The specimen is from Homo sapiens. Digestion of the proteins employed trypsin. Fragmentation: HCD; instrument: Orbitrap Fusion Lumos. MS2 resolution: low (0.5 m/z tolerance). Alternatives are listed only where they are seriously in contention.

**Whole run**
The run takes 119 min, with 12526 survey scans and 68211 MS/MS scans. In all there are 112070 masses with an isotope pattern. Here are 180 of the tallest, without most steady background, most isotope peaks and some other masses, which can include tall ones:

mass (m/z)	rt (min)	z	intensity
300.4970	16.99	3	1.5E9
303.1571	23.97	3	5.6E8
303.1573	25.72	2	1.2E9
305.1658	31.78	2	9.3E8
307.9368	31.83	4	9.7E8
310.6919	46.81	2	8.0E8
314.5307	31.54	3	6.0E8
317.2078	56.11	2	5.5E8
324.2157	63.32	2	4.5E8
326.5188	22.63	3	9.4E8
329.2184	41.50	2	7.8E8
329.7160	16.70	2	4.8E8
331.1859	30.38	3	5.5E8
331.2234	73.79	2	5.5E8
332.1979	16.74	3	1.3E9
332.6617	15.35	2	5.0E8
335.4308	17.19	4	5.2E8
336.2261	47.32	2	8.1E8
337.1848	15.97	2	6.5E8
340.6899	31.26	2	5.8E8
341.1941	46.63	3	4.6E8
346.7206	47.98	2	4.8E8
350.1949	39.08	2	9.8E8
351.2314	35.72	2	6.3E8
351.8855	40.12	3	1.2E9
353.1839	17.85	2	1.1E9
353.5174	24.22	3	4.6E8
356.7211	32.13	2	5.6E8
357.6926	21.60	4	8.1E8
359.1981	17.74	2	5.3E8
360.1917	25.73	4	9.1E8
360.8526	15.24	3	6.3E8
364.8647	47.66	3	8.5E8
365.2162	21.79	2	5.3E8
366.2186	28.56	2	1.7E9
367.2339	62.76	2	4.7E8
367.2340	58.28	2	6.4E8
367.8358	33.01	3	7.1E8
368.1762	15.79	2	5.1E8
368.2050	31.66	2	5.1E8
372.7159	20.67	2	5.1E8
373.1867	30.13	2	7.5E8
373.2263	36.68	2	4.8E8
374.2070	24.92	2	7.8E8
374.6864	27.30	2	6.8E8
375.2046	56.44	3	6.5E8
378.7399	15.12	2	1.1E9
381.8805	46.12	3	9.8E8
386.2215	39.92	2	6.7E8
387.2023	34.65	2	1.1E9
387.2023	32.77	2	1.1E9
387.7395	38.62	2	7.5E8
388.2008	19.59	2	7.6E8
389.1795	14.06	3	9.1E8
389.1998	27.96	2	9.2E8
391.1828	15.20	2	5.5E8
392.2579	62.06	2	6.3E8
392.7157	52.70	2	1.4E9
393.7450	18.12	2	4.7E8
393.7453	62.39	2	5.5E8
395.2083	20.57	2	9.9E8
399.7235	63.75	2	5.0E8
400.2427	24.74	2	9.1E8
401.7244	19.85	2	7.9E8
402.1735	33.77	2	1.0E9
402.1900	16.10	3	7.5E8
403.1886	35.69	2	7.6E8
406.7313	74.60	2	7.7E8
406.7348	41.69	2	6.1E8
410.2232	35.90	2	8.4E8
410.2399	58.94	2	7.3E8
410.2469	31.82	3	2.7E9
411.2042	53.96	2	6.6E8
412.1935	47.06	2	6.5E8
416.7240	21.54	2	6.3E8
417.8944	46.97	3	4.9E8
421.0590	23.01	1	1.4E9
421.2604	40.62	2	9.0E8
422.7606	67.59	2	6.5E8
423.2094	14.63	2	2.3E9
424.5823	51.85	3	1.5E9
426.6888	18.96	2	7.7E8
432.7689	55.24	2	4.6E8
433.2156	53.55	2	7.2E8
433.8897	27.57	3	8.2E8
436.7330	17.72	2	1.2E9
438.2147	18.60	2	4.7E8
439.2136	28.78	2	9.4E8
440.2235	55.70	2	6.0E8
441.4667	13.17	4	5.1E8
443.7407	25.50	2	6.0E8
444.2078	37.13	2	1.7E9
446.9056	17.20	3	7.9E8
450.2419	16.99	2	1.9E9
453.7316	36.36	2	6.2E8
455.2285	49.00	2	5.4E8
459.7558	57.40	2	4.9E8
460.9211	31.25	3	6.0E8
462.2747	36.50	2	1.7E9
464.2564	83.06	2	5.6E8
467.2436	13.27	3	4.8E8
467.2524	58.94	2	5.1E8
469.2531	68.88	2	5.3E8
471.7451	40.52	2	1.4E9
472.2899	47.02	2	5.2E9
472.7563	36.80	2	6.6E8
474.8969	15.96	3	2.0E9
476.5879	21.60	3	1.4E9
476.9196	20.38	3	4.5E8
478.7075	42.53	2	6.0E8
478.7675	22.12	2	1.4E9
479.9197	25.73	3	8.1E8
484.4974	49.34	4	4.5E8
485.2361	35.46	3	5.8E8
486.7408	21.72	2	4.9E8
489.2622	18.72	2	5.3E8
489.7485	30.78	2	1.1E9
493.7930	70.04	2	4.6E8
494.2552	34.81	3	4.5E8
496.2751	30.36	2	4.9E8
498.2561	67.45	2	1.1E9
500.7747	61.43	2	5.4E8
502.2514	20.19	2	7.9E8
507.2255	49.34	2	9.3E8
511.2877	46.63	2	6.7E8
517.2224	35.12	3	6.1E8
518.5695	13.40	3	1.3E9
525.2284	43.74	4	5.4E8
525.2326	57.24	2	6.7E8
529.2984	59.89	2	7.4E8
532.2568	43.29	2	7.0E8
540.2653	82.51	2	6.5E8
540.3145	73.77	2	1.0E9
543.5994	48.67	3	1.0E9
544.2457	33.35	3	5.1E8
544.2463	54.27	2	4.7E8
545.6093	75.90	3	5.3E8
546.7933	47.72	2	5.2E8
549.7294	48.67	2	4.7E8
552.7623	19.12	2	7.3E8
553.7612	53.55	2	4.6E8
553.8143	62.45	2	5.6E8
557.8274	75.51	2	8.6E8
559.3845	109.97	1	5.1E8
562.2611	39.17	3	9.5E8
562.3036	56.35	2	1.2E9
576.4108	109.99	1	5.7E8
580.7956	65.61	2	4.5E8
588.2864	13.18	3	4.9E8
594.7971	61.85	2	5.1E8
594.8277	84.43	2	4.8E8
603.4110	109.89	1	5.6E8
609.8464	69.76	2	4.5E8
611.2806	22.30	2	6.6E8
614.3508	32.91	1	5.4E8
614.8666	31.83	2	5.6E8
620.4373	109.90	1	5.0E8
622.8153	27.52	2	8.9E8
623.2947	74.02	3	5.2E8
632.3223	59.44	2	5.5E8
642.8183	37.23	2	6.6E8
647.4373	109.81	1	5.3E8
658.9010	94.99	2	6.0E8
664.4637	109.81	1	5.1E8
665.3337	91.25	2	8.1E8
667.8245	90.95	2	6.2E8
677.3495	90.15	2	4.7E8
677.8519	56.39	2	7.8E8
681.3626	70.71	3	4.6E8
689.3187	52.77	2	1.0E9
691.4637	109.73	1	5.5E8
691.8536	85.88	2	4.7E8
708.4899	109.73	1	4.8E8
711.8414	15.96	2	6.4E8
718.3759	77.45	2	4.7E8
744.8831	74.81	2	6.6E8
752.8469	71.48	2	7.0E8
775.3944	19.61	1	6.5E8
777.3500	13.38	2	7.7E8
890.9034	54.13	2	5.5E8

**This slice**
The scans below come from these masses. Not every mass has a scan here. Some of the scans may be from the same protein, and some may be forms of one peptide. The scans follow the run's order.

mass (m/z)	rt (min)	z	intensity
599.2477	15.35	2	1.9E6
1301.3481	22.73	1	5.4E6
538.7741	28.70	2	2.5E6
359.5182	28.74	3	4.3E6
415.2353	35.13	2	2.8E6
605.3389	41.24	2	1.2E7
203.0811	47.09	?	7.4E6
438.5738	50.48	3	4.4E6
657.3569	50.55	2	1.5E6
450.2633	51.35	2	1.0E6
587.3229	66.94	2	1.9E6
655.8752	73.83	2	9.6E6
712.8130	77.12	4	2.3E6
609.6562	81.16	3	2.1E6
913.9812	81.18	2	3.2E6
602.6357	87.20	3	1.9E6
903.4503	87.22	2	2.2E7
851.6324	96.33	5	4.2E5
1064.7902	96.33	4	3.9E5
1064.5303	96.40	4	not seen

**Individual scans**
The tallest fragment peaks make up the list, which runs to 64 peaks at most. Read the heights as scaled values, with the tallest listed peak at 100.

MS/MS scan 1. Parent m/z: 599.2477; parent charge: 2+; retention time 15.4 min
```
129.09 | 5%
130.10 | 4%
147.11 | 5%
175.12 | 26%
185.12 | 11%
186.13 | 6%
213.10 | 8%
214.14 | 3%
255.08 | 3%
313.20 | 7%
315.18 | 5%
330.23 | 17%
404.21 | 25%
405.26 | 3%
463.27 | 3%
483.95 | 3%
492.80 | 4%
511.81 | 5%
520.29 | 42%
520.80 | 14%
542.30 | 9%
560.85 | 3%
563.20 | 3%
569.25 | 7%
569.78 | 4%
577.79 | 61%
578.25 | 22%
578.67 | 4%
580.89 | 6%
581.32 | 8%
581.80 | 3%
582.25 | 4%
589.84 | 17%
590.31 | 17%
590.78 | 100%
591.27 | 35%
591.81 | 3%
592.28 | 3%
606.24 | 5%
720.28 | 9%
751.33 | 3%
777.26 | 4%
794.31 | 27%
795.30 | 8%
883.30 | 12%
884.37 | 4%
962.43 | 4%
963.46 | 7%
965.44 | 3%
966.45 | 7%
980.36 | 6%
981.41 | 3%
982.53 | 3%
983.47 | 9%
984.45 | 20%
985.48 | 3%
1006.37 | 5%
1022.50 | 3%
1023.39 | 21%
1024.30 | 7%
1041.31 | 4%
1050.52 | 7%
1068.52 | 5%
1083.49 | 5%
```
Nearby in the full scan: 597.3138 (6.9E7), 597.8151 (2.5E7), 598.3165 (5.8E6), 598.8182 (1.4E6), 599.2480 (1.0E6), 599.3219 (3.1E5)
Peak assignments:
| m/z | ion |
|---|---|
| 175.12 | y1 |
| 315.18 | b2 |
| 404.21 | y3 |
| 405.26 | y3 isotope |
| 520.29 | y8 2+ |
| 590.31 | precursor-H2O 2+ |
| 592.28 | b4 |
| 606.24 | y5 |
| 720.28 | y6 |
| 777.26 | b6-NH3 |
| 794.31 | b6 |
| 795.30 | b6 isotope |
| 883.30 | y7 |
| 884.37 | y7 isotope |
| 1006.37 | b8-NH3 |
| 1022.50 | y8-NH3 |
| 1023.39 | b8 |
| 1024.30 | b8 isotope |
Top candidate: (carb)-DRYNSDNDR
Assignment confidence: favoured
Source protein: RNA-binding protein 15 (RBM15, Q96T37), if the peptide is right

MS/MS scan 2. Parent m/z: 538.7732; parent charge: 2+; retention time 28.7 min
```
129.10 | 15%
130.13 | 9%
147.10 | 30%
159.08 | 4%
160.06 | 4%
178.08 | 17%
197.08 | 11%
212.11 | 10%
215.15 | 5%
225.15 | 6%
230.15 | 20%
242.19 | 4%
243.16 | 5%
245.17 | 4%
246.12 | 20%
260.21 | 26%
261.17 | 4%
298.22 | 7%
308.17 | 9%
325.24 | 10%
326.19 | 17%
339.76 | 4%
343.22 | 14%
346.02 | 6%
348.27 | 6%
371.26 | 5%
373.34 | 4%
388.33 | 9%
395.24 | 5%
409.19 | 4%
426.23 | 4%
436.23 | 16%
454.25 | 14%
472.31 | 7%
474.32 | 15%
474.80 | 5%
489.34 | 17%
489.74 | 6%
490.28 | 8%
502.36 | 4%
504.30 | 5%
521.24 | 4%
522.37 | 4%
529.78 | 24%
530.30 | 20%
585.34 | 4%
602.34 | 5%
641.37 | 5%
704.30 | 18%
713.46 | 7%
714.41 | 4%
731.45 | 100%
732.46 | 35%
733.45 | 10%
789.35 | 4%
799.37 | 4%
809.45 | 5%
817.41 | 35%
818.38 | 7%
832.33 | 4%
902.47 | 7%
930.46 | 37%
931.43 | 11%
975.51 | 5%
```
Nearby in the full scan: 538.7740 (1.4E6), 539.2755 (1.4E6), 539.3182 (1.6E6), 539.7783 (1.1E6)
Peak assignments:
| m/z | ion |
|---|---|
| 129.10 | y1-H2O |
| 147.10 | y1 |
| 242.19 | y2-H2O |
| 260.21 | y2 |
| 373.34 | y3 |
| 474.32 | y7 2+ |
| 502.36 | y4 |
| 529.78 | precursor-H2O 2+ |
| 704.30 | b5 |
| 789.35 | a6 |
| 799.37 | b6-H2O |
| 817.41 | b6 |
| 818.38 | b6 isotope |
| 902.47 | a7 |
| 930.46 | b7 |
| 931.43 | b7 isotope |
Top candidate: EC(cam)REEILK
Assignment confidence: probable

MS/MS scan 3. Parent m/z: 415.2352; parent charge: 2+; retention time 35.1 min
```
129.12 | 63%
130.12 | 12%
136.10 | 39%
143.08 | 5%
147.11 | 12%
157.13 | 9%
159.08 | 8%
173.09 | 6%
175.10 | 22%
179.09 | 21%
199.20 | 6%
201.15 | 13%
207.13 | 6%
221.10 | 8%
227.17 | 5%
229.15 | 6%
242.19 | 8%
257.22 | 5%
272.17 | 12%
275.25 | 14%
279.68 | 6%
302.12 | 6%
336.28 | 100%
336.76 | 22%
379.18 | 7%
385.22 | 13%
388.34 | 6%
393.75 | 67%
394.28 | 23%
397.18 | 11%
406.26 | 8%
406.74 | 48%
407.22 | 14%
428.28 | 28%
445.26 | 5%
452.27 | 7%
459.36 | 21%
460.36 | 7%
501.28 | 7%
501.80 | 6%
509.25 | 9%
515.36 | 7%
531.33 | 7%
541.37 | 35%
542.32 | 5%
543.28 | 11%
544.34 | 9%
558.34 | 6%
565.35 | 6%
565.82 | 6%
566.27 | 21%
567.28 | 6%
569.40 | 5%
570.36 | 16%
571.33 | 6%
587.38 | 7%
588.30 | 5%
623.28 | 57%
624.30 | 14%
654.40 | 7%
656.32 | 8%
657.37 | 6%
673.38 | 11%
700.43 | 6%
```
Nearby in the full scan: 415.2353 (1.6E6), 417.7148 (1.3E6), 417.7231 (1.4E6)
Peak assignments: none
Top candidate: not identified

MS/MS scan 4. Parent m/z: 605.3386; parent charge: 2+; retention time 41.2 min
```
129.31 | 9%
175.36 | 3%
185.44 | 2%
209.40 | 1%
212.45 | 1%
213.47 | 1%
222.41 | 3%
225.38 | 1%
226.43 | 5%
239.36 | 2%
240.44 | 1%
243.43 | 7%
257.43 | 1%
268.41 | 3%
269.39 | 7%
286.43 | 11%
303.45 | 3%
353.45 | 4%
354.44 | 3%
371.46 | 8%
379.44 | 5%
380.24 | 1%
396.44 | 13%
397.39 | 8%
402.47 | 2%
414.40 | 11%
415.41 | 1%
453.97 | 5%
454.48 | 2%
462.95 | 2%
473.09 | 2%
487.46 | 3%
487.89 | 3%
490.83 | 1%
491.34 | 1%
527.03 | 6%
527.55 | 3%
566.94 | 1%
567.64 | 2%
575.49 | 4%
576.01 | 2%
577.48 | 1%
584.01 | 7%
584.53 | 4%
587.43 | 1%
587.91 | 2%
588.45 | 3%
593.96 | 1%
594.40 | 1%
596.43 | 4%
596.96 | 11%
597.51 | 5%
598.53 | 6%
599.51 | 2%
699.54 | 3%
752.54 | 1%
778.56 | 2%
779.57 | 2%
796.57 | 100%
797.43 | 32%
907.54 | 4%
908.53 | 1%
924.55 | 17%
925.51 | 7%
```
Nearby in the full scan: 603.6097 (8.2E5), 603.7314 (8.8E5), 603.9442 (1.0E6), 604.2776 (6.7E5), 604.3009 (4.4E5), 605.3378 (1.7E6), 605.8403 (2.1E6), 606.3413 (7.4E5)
Peak assignments:
| m/z | ion |
|---|---|
| 175.36 | y1 |
| 268.41 | b2-H2O |
| 269.39 | b2-NH3 |
| 286.43 | b2 |
| 396.44 | b3-H2O |
| 414.40 | b3 |
| 415.41 | b3 isotope |
| 462.95 | y8 2+ |
| 527.03 | y9 2+ |
| 584.53 | a5 |
| 596.43 | precursor-H2O 2+ |
| 598.53 | y5 |
| 599.51 | y5 isotope |
| 699.54 | y6 |
| 778.56 | y7-H2O |
| 779.57 | y7-NH3 |
| 796.57 | y7 |
| 797.43 | y7 isotope |
| 907.54 | y8-NH3 |
| 908.53 | y8-NH3 isotope |
| 924.55 | y8 |
| 925.51 | y8 isotope |
Top candidate: (carb)-NKQPTPVNIR
Assignment confidence: favoured
Other candidates: NK(carb)QPTPVNIR [outside chance]
The peaks do not settle the modification site.
Source protein: Chromatin target of PRMT1 protein (CHTOP, Q9Y3Y2)

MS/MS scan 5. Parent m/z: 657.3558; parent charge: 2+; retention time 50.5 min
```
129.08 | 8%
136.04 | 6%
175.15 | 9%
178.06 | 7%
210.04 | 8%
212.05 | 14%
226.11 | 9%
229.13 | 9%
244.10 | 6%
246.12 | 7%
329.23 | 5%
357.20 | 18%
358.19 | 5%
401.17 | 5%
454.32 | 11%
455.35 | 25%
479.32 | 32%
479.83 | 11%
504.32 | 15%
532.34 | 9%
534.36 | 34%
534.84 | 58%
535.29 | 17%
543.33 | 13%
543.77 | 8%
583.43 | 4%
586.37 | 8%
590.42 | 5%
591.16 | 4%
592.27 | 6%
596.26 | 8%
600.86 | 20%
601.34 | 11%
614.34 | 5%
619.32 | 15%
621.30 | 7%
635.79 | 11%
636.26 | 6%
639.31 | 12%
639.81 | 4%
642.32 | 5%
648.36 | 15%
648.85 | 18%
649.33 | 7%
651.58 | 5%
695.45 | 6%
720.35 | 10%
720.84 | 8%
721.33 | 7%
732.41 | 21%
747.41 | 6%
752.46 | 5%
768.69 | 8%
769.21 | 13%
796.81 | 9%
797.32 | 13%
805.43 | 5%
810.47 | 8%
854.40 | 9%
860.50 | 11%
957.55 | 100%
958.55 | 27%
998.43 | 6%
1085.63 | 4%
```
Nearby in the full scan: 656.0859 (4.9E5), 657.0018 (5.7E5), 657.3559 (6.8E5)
Peak assignments:
| m/z | ion |
|---|---|
| 175.15 | y1 |
| 229.13 | b2 |
| 329.23 | a3 |
| 357.20 | b3 |
| 454.32 | b4 |
| 479.32 | y8 2+ |
| 504.32 | y4 |
| 534.36 | y9-H2O 2+ |
| 543.33 | y9 2+ |
| 600.86 | y10 2+ |
| 619.32 | y5 |
| 648.36 | precursor-H2O 2+ |
| 695.45 | b6 |
| 732.41 | y6 |
| 810.47 | b7 |
| 860.50 | y7 |
| 957.55 | y8 |
| 958.55 | y8 isotope |
| 1085.63 | y9 |
Top candidate: LDQPKLDEVTR
Assignment confidence: secure
Source protein: RNA-binding protein 15 (RBM15, Q96T37) (or a close relative)

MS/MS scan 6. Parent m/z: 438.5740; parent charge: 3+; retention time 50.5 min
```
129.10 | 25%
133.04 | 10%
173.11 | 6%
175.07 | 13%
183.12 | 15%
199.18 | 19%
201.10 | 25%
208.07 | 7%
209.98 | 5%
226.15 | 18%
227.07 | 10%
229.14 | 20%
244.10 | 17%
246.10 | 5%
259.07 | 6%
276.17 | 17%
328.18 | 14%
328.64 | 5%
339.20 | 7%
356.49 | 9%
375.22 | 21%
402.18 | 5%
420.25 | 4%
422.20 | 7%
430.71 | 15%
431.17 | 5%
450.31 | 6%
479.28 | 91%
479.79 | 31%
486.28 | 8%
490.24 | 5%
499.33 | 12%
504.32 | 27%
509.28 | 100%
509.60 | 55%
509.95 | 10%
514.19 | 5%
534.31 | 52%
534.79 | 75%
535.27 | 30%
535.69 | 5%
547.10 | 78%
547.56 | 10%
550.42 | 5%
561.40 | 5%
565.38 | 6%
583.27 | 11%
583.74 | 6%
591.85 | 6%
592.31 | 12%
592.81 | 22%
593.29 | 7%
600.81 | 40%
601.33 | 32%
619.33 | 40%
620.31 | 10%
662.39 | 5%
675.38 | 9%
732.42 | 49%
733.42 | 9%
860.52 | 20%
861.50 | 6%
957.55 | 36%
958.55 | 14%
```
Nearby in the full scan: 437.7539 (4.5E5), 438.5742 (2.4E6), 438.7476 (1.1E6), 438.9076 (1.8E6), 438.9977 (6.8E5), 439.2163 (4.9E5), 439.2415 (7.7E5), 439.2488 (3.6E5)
The same neutral mass as scan 5, at another charge and at about the same time. The peaks in common include scan 5's y1, y4, y5, y6, y7, y8, y8 2+ and y10 2+.
Peak assignments:
| m/z | ion |
|---|---|
| 175.07 | y1 |
| 201.10 | a2 |
| 229.14 | b2 |
| 259.07 | y2-NH3 |
| 276.17 | y2 |
| 375.22 | y3 |
| 430.71 | y7 2+ |
| 479.28 | y8 2+ |
| 486.28 | y4-H2O |
| 504.32 | y4 |
| 561.40 | b10-H2O 2+ |
| 565.38 | b5-NH3 |
| 591.85 | y10-H2O 2+ |
| 600.81 | y10 2+ |
| 619.33 | y5 |
| 620.31 | y5 isotope |
| 732.42 | y6 |
| 733.42 | y6 isotope |
| 860.52 | y7 |
| 861.50 | y7 isotope |
| 957.55 | y8 |
| 958.55 | y8 isotope |
Top candidate: LDQPKLDEVTR
Assignment confidence: secure
Source protein: RNA-binding protein 15 (RBM15, Q96T37) (or a close relative)

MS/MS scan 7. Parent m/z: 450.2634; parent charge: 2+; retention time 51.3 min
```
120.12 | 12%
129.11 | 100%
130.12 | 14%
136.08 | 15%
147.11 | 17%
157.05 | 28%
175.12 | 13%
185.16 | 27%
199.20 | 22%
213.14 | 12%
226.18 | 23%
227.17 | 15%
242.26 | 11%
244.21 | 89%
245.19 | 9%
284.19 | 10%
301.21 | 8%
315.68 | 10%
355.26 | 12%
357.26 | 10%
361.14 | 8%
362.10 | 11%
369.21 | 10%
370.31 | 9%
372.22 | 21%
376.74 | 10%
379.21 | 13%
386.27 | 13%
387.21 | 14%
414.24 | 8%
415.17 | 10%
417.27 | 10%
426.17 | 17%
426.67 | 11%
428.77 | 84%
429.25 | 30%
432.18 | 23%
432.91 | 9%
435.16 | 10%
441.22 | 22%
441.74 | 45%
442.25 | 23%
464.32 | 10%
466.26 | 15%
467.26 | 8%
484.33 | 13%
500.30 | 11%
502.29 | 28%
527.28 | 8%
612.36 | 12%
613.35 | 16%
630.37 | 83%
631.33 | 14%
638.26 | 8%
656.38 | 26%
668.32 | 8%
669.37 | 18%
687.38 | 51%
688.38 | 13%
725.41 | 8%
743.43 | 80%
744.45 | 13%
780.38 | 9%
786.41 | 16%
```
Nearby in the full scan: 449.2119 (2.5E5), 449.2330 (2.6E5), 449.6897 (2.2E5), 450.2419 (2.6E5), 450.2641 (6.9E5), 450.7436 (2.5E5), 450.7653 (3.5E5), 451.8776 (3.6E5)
Peak assignments:
| m/z | ion |
|---|---|
| 129.11 | a1 |
| 147.11 | y1 |
| 157.05 | b1 |
| 226.18 | y2-H2O |
| 242.26 | a2 |
| 244.21 | y2 |
| 315.68 | y5 2+ |
| 355.26 | y3-H2O |
| 372.22 | y6 2+ |
| 441.74 | precursor-H2O 2+ |
| 502.29 | y4 |
| 527.28 | b4 |
| 612.36 | y5-H2O |
| 613.35 | y5-NH3 |
| 630.37 | y5 |
| 631.33 | y5 isotope |
| 638.26 | b5-H2O |
| 656.38 | b5 |
| 725.41 | y6-H2O or a6 |
| 743.43 | y6 |
| 744.45 | y6 isotope |
Top candidate: (carb)-ILKEEPK
Assignment confidence: probable
Source protein: Ataxin-2-like protein (ATXN2L, Q8WWM7)

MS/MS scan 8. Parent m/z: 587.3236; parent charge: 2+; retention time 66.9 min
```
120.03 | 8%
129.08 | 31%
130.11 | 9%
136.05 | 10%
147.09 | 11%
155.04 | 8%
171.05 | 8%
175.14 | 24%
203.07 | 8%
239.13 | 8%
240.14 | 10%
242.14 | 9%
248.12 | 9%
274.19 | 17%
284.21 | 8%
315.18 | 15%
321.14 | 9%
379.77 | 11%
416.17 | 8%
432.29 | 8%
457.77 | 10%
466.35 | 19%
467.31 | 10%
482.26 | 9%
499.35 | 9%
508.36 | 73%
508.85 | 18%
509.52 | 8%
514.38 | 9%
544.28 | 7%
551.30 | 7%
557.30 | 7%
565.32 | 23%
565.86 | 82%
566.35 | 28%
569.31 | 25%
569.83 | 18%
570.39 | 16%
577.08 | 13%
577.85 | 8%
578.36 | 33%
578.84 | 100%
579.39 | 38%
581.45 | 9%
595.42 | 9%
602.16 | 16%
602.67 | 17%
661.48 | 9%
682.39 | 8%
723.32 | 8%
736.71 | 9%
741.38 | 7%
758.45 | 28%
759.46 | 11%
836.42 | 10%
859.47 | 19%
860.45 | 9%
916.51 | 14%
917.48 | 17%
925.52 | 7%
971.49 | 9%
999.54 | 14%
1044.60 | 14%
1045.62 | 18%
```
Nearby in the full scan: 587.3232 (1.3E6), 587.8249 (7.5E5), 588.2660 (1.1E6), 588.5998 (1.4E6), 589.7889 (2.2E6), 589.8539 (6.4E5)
Peak assignments:
| m/z | ion |
|---|---|
| 136.05 | imm(Y) |
| 175.14 | y1 |
| 315.18 | b2 |
| 321.14 | y2-NH3 |
| 379.77 | y6 2+ |
| 416.17 | b3 |
| 508.36 | y8 2+ |
| 578.36 | precursor-H2O 2+ |
| 661.48 | y5 |
| 723.32 | b6 |
| 741.38 | y6-NH3 |
| 758.45 | y6 |
| 759.46 | y6 isotope |
| 836.42 | b7 |
| 859.47 | y7 |
| 860.45 | y7 isotope |
| 999.54 | b8 |
Top candidate: (carb)-DRTPPLLYR
Assignment confidence: uncertain
Source protein: RNA-binding protein 15 (RBM15, Q96T37), if the peptide is right

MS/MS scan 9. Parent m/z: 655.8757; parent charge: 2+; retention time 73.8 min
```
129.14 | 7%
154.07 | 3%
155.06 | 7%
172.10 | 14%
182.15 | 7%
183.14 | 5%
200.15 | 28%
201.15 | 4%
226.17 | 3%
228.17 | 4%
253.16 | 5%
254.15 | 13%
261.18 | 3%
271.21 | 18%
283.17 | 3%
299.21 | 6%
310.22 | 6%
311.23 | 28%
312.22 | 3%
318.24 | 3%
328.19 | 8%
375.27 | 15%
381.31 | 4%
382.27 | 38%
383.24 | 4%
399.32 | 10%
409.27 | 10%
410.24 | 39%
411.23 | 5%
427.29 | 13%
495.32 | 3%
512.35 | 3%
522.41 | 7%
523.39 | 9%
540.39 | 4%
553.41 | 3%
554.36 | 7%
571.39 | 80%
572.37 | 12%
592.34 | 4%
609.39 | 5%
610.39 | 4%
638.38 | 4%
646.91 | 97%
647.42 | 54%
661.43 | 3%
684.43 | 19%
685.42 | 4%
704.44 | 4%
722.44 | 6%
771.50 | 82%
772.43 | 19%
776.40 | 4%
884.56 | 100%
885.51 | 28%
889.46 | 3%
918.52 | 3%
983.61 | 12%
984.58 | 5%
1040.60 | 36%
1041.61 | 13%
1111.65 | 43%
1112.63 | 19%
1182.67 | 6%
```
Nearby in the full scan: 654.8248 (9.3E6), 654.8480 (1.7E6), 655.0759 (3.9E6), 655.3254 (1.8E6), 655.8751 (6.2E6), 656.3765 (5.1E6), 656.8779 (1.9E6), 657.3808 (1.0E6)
Peak assignments:
| m/z | ion |
|---|---|
| 129.14 | y1-H2O |
| 172.10 | a2 |
| 182.15 | b2-H2O |
| 200.15 | b2 |
| 253.16 | b3-H2O |
| 254.15 | b3-NH3 |
| 261.18 | y2 |
| 271.21 | b3 |
| 310.22 | b4-H2O |
| 311.23 | b4-NH3 |
| 318.24 | y3 |
| 328.19 | b4 |
| 375.27 | y4 |
| 399.32 | a5 |
| 409.27 | b5-H2O |
| 410.24 | b5-NH3 |
| 411.23 | b5-NH3 isotope |
| 427.29 | b5 |
| 512.35 | a6 |
| 522.41 | b6-H2O |
| 523.39 | b6-NH3 |
| 540.39 | b6 |
| 553.41 | y6-H2O |
| 554.36 | y6-NH3 |
| 571.39 | y6 |
| 572.37 | y6 isotope |
| 609.39 | b7-H2O |
| 646.91 | precursor-H2O 2+ |
| 684.43 | y7 |
| 685.42 | y7 isotope |
| 722.44 | b8-H2O |
| 771.50 | y8 |
| 772.43 | y8 isotope |
| 884.56 | y9 |
| 885.51 | y9 isotope |
| 918.52 | b10-H2O |
| 983.61 | y10 |
| 984.58 | y10 isotope |
| 1040.60 | y11 |
| 1041.61 | y11 isotope |
| 1111.65 | y12 |
| 1112.63 | y12 isotope |
| 1182.67 | y13 |
Top candidate: QAAGVISLPVGGNK
Assignment confidence: secure
Source protein: RNA-binding protein 15 (RBM15, Q96T37)

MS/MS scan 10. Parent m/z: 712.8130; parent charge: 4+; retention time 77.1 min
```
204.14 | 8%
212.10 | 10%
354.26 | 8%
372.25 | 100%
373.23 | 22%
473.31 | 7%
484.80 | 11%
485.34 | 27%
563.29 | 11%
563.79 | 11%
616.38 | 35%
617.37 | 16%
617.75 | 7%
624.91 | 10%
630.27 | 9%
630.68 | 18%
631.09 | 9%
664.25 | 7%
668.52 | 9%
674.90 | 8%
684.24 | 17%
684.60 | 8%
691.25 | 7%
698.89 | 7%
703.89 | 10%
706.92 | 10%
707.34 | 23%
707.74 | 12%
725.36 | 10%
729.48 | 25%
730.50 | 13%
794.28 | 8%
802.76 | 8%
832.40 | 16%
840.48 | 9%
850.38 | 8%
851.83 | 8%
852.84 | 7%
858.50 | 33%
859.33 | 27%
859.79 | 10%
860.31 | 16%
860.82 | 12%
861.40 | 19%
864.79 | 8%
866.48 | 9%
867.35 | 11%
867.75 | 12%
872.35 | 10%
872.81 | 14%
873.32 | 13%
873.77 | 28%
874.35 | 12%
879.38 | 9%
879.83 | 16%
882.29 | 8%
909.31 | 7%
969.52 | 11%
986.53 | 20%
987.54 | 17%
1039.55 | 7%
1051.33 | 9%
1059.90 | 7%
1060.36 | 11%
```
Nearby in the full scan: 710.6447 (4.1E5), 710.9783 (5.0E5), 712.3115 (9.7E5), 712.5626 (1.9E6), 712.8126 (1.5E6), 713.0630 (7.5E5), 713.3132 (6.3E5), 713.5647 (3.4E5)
Peak assignments: none
Top candidate: unidentified

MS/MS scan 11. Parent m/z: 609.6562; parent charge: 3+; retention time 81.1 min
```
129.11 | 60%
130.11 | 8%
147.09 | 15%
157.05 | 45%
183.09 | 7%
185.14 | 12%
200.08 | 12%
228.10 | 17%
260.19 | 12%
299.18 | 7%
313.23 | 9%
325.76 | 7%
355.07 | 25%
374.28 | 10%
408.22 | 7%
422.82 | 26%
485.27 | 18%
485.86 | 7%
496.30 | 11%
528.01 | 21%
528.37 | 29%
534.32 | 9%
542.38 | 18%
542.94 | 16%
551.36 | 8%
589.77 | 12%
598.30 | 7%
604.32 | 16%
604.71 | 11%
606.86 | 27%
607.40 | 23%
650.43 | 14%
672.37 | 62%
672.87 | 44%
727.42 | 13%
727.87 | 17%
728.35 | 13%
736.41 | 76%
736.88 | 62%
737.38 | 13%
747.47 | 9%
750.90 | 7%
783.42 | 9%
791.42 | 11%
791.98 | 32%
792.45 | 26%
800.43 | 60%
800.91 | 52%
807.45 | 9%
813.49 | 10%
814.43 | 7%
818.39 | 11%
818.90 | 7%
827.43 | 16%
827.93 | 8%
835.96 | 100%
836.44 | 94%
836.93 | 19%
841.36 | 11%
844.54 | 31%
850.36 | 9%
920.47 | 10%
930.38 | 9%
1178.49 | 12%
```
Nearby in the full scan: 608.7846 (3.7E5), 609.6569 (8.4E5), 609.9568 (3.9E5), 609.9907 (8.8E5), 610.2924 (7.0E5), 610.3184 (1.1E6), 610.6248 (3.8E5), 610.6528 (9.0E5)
Peak assignments:
| m/z | ion |
|---|---|
| 129.11 | a1 or y1-H2O |
| 147.09 | y1 |
| 157.05 | b1 |
| 200.08 | a2 |
| 228.10 | b2 |
| 260.19 | y2 |
| 313.23 | y3-H2O |
| 485.27 | y9 2+ |
| 542.38 | y10 2+ |
| 606.86 | y11 2+ |
| 672.37 | y12 2+ |
| 727.42 | y13-H2O 2+ or b6-NH3 |
| 736.41 | y13 2+ |
| 800.43 | y14 2+ |
| 813.49 | y8 |
| 814.43 | y8 isotope |
| 835.96 | y15 2+ |
| 841.36 | b7-NH3 or b15 2+ |
Top candidate: (carb)-LAQQMENRPSVQAALK
Assignment confidence: probable
Source protein: Chromatin target of PRMT1 protein (CHTOP, Q9Y3Y2)

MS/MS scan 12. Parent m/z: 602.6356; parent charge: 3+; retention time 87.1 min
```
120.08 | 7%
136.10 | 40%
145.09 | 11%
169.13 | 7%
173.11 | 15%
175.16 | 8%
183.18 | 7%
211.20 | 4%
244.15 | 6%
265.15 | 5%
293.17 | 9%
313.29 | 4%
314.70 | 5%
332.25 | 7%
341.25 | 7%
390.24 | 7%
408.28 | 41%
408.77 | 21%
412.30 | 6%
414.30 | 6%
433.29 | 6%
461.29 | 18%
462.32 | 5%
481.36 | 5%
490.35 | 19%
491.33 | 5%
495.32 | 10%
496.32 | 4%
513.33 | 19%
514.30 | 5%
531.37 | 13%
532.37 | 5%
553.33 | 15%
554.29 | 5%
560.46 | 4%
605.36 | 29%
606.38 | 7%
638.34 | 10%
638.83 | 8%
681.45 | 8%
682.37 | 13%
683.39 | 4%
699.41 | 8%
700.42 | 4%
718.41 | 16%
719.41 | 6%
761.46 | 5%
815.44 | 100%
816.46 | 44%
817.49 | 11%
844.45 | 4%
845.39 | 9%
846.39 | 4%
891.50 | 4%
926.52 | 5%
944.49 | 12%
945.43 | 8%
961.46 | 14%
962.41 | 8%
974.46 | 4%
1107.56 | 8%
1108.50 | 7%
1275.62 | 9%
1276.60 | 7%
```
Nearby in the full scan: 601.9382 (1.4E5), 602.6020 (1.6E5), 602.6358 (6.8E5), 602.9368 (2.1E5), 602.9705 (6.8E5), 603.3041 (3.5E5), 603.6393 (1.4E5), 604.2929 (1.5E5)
Peak assignments:
| m/z | ion |
|---|---|
| 136.10 | imm(Y) |
| 145.09 | a2 |
| 173.11 | b2 |
| 175.16 | y1 |
| 244.15 | b3 |
| 341.25 | b8-H2O 2+ |
| 408.28 | y7 2+ |
| 414.30 | b5-H2O |
| 490.35 | y4 |
| 491.33 | y4 isotope |
| 513.33 | b6-H2O |
| 514.30 | b6-H2O isotope |
| 531.37 | b6 |
| 532.37 | b6 isotope |
| 605.36 | y5 |
| 606.38 | y5 isotope |
| 638.34 | y11 2+ |
| 681.45 | b8-H2O |
| 699.41 | b8 |
| 718.41 | y6 |
| 719.41 | y6 isotope |
| 815.44 | y7 |
| 926.52 | y8-H2O |
| 944.49 | y8 |
| 945.43 | y8 isotope |
| 1107.56 | y9 |
| 1108.50 | y9 isotope |
| 1275.62 | y11 |
| 1276.60 | y11 isotope |
Top candidate: TAATSVPAYEPLDSLDR
Assignment confidence: secure
Source protein: RNA-binding protein 15 (RBM15, Q96T37)

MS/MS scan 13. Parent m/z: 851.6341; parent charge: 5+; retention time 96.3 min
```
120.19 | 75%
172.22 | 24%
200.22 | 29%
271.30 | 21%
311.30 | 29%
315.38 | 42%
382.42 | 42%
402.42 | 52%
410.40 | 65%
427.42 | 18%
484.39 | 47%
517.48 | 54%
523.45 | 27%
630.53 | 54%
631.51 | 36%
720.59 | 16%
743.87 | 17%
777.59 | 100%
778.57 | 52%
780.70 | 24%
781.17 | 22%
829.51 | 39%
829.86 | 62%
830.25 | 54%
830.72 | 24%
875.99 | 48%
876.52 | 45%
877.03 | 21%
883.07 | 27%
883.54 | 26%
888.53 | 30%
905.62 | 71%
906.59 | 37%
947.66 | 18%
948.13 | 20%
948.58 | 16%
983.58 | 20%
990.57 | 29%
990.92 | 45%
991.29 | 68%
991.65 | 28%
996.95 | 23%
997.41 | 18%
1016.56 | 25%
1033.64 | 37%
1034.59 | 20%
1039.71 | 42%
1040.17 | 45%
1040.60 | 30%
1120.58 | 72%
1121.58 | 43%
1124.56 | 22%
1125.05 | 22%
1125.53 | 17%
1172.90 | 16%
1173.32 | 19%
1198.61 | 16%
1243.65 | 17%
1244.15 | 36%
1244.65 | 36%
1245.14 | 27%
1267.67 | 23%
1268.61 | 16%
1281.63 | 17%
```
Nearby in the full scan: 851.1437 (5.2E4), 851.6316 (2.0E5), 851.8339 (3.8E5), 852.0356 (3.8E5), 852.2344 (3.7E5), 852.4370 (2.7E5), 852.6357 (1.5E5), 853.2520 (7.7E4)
Against scan 9, the neutral mass is about 2943.40 Da heavier. The peaks in common include that scan's b2, b3 and b5.
Peak assignments:
| m/z | ion |
|---|---|
| 120.19 | imm(F) |
| 172.22 | a2 |
| 200.22 | b2 |
| 271.30 | b3 |
| 311.30 | b4-NH3 |
| 315.38 | y3 |
| 402.42 | y4 |
| 410.40 | b5-NH3 |
| 427.42 | b5 |
| 517.48 | y5 |
| 523.45 | b6-NH3 |
| 630.53 | y6 |
| 777.59 | y7 |
| 778.57 | y7 isotope |
| 905.62 | y8 |
| 906.59 | y8 isotope |
| 996.95 | b29 3+ |
| 1033.64 | y9 |
| 1034.59 | y9 isotope |
| 1120.58 | y10 |
| 1121.58 | y10 isotope |
| 1267.67 | y11 |
| 1268.61 | y11 isotope |
Top candidate: QAAGVISLPVGGNKDKENTGVLHAFPPC(cam)EFSQQFLDSPAK
Assignment confidence: probable
Source protein: RNA-binding protein 15 (RBM15, Q96T37)

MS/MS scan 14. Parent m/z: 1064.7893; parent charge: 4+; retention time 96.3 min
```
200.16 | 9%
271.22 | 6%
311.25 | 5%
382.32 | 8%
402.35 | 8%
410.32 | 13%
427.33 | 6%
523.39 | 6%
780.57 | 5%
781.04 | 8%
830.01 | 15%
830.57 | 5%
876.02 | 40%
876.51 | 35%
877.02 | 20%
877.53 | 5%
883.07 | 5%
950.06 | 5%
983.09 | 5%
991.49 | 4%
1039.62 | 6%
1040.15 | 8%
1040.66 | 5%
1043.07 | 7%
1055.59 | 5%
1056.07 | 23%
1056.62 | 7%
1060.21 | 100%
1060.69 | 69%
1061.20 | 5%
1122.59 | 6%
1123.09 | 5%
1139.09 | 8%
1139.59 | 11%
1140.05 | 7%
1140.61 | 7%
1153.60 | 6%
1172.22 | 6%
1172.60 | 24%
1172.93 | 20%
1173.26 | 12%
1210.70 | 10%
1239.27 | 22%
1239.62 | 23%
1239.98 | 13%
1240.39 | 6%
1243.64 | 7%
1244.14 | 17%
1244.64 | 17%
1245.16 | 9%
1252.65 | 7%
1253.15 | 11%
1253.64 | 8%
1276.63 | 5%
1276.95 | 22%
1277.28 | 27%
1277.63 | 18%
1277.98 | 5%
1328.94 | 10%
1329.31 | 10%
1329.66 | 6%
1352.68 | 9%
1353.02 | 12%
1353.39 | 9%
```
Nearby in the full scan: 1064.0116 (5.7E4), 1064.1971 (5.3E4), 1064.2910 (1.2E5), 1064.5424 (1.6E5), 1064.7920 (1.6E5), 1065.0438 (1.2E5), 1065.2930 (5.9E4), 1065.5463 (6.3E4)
Peak assignments:
| m/z | ion |
|---|---|
| 200.16 | b2 or y2-H2O |
| 271.22 | b3 |
| 311.25 | b4-NH3 |
| 402.35 | y4 |
| 410.32 | b5-NH3 or b9-H2O 2+ |
| 427.33 | b5 |
| 523.39 | b6-NH3 |
| 876.02 | y15 2+ |
| 1060.21 | precursor-H2O 4+ |
| 1172.60 | y32 3+ |
| 1243.64 | b25-H2O 2+ |
| 1253.15 | b25 2+ |
| 1276.95 | y35 3+ |
| 1328.94 | y37 3+ |
| 1352.68 | y38 3+ |
Top candidate: QAAGVISLPVGGNKDKENTGVLHAFPPC(cam)EFSQQFLDSPAK isolated at M+2
Assignment confidence: outside chance
Source protein: RNA-binding protein 15 (RBM15, Q96T37), if the peptide is right

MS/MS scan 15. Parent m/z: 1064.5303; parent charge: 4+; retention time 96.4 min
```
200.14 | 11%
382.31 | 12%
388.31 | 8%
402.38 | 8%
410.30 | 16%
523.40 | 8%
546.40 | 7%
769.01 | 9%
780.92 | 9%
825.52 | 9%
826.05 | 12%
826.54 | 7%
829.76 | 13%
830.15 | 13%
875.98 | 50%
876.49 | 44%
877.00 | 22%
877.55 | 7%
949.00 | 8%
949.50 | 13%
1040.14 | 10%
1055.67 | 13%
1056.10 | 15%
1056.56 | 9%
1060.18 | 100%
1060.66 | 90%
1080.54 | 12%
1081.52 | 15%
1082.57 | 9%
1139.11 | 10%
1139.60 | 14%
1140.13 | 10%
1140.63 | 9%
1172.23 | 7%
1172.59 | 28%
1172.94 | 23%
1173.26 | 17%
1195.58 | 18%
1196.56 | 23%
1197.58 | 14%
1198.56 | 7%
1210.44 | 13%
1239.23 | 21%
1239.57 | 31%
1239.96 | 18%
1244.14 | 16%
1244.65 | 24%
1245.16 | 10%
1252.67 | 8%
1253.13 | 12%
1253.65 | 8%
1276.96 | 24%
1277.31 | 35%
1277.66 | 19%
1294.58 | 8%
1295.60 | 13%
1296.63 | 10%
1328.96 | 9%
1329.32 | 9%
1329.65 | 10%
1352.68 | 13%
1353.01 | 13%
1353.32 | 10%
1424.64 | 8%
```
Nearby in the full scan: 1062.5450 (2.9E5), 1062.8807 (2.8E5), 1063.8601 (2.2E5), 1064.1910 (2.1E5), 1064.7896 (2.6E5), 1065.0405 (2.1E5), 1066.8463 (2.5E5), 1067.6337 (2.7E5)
Peak assignments: none
Top candidate: none found

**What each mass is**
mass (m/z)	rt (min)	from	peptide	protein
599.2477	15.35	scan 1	(carb)-DRYNSDNDR (uncertain)	RBM15, if the peptide is right
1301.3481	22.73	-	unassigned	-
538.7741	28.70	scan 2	EC(cam)REEILK	-
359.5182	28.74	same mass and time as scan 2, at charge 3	EC(cam)REEILK	-
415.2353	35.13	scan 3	unassigned	-
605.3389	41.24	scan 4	(carb)-NKQPTPVNIR (site uncertain)	CHTOP
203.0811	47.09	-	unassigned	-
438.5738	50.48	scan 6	LDQPKLDEVTR	RBM15 (or a close relative)
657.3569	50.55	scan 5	LDQPKLDEVTR	RBM15 (or a close relative)
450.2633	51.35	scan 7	(carb)-ILKEEPK	ATXN2L
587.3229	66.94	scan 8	(carb)-DRTPPLLYR (uncertain)	RBM15, if the peptide is right
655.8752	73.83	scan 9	QAAGVISLPVGGNK	RBM15
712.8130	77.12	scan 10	unassigned	-
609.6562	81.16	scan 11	(carb)-LAQQMENRPSVQAALK	CHTOP
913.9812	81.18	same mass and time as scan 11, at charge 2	(carb)-LAQQMENRPSVQAALK	CHTOP
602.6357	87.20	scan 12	TAATSVPAYEPLDSLDR	RBM15
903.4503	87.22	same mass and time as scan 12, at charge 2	TAATSVPAYEPLDSLDR	RBM15
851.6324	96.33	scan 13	QAAGVISLPVGGNKDKENTGVLHAFPPC(cam)EFSQQFLDSPAK	RBM15
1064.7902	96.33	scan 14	QAAGVISLPVGGNKDKENTGVLHAFPPC(cam)EFSQQFLDSPAK isolated at M+2 (only a guess)	RBM15, if the peptide is right
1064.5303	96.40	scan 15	unassigned	-

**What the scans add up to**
- Scans 4 and 11: 2 peptides of Chromatin target of PRMT1 protein (CHTOP, Q9Y3Y2). These scans cover residues 29-38 and 55-70 of its 248 residues.
- Scans 5, 6, 9, 12 and 13: 4 peptides of RNA-binding protein 15 (RBM15, Q96T37). These scans cover residues 600-616, 837-847 and 899-938 of its 977 residues. 1 of the peptides could also come from a close relative. Scans 1, 8 and 14 may belong here too.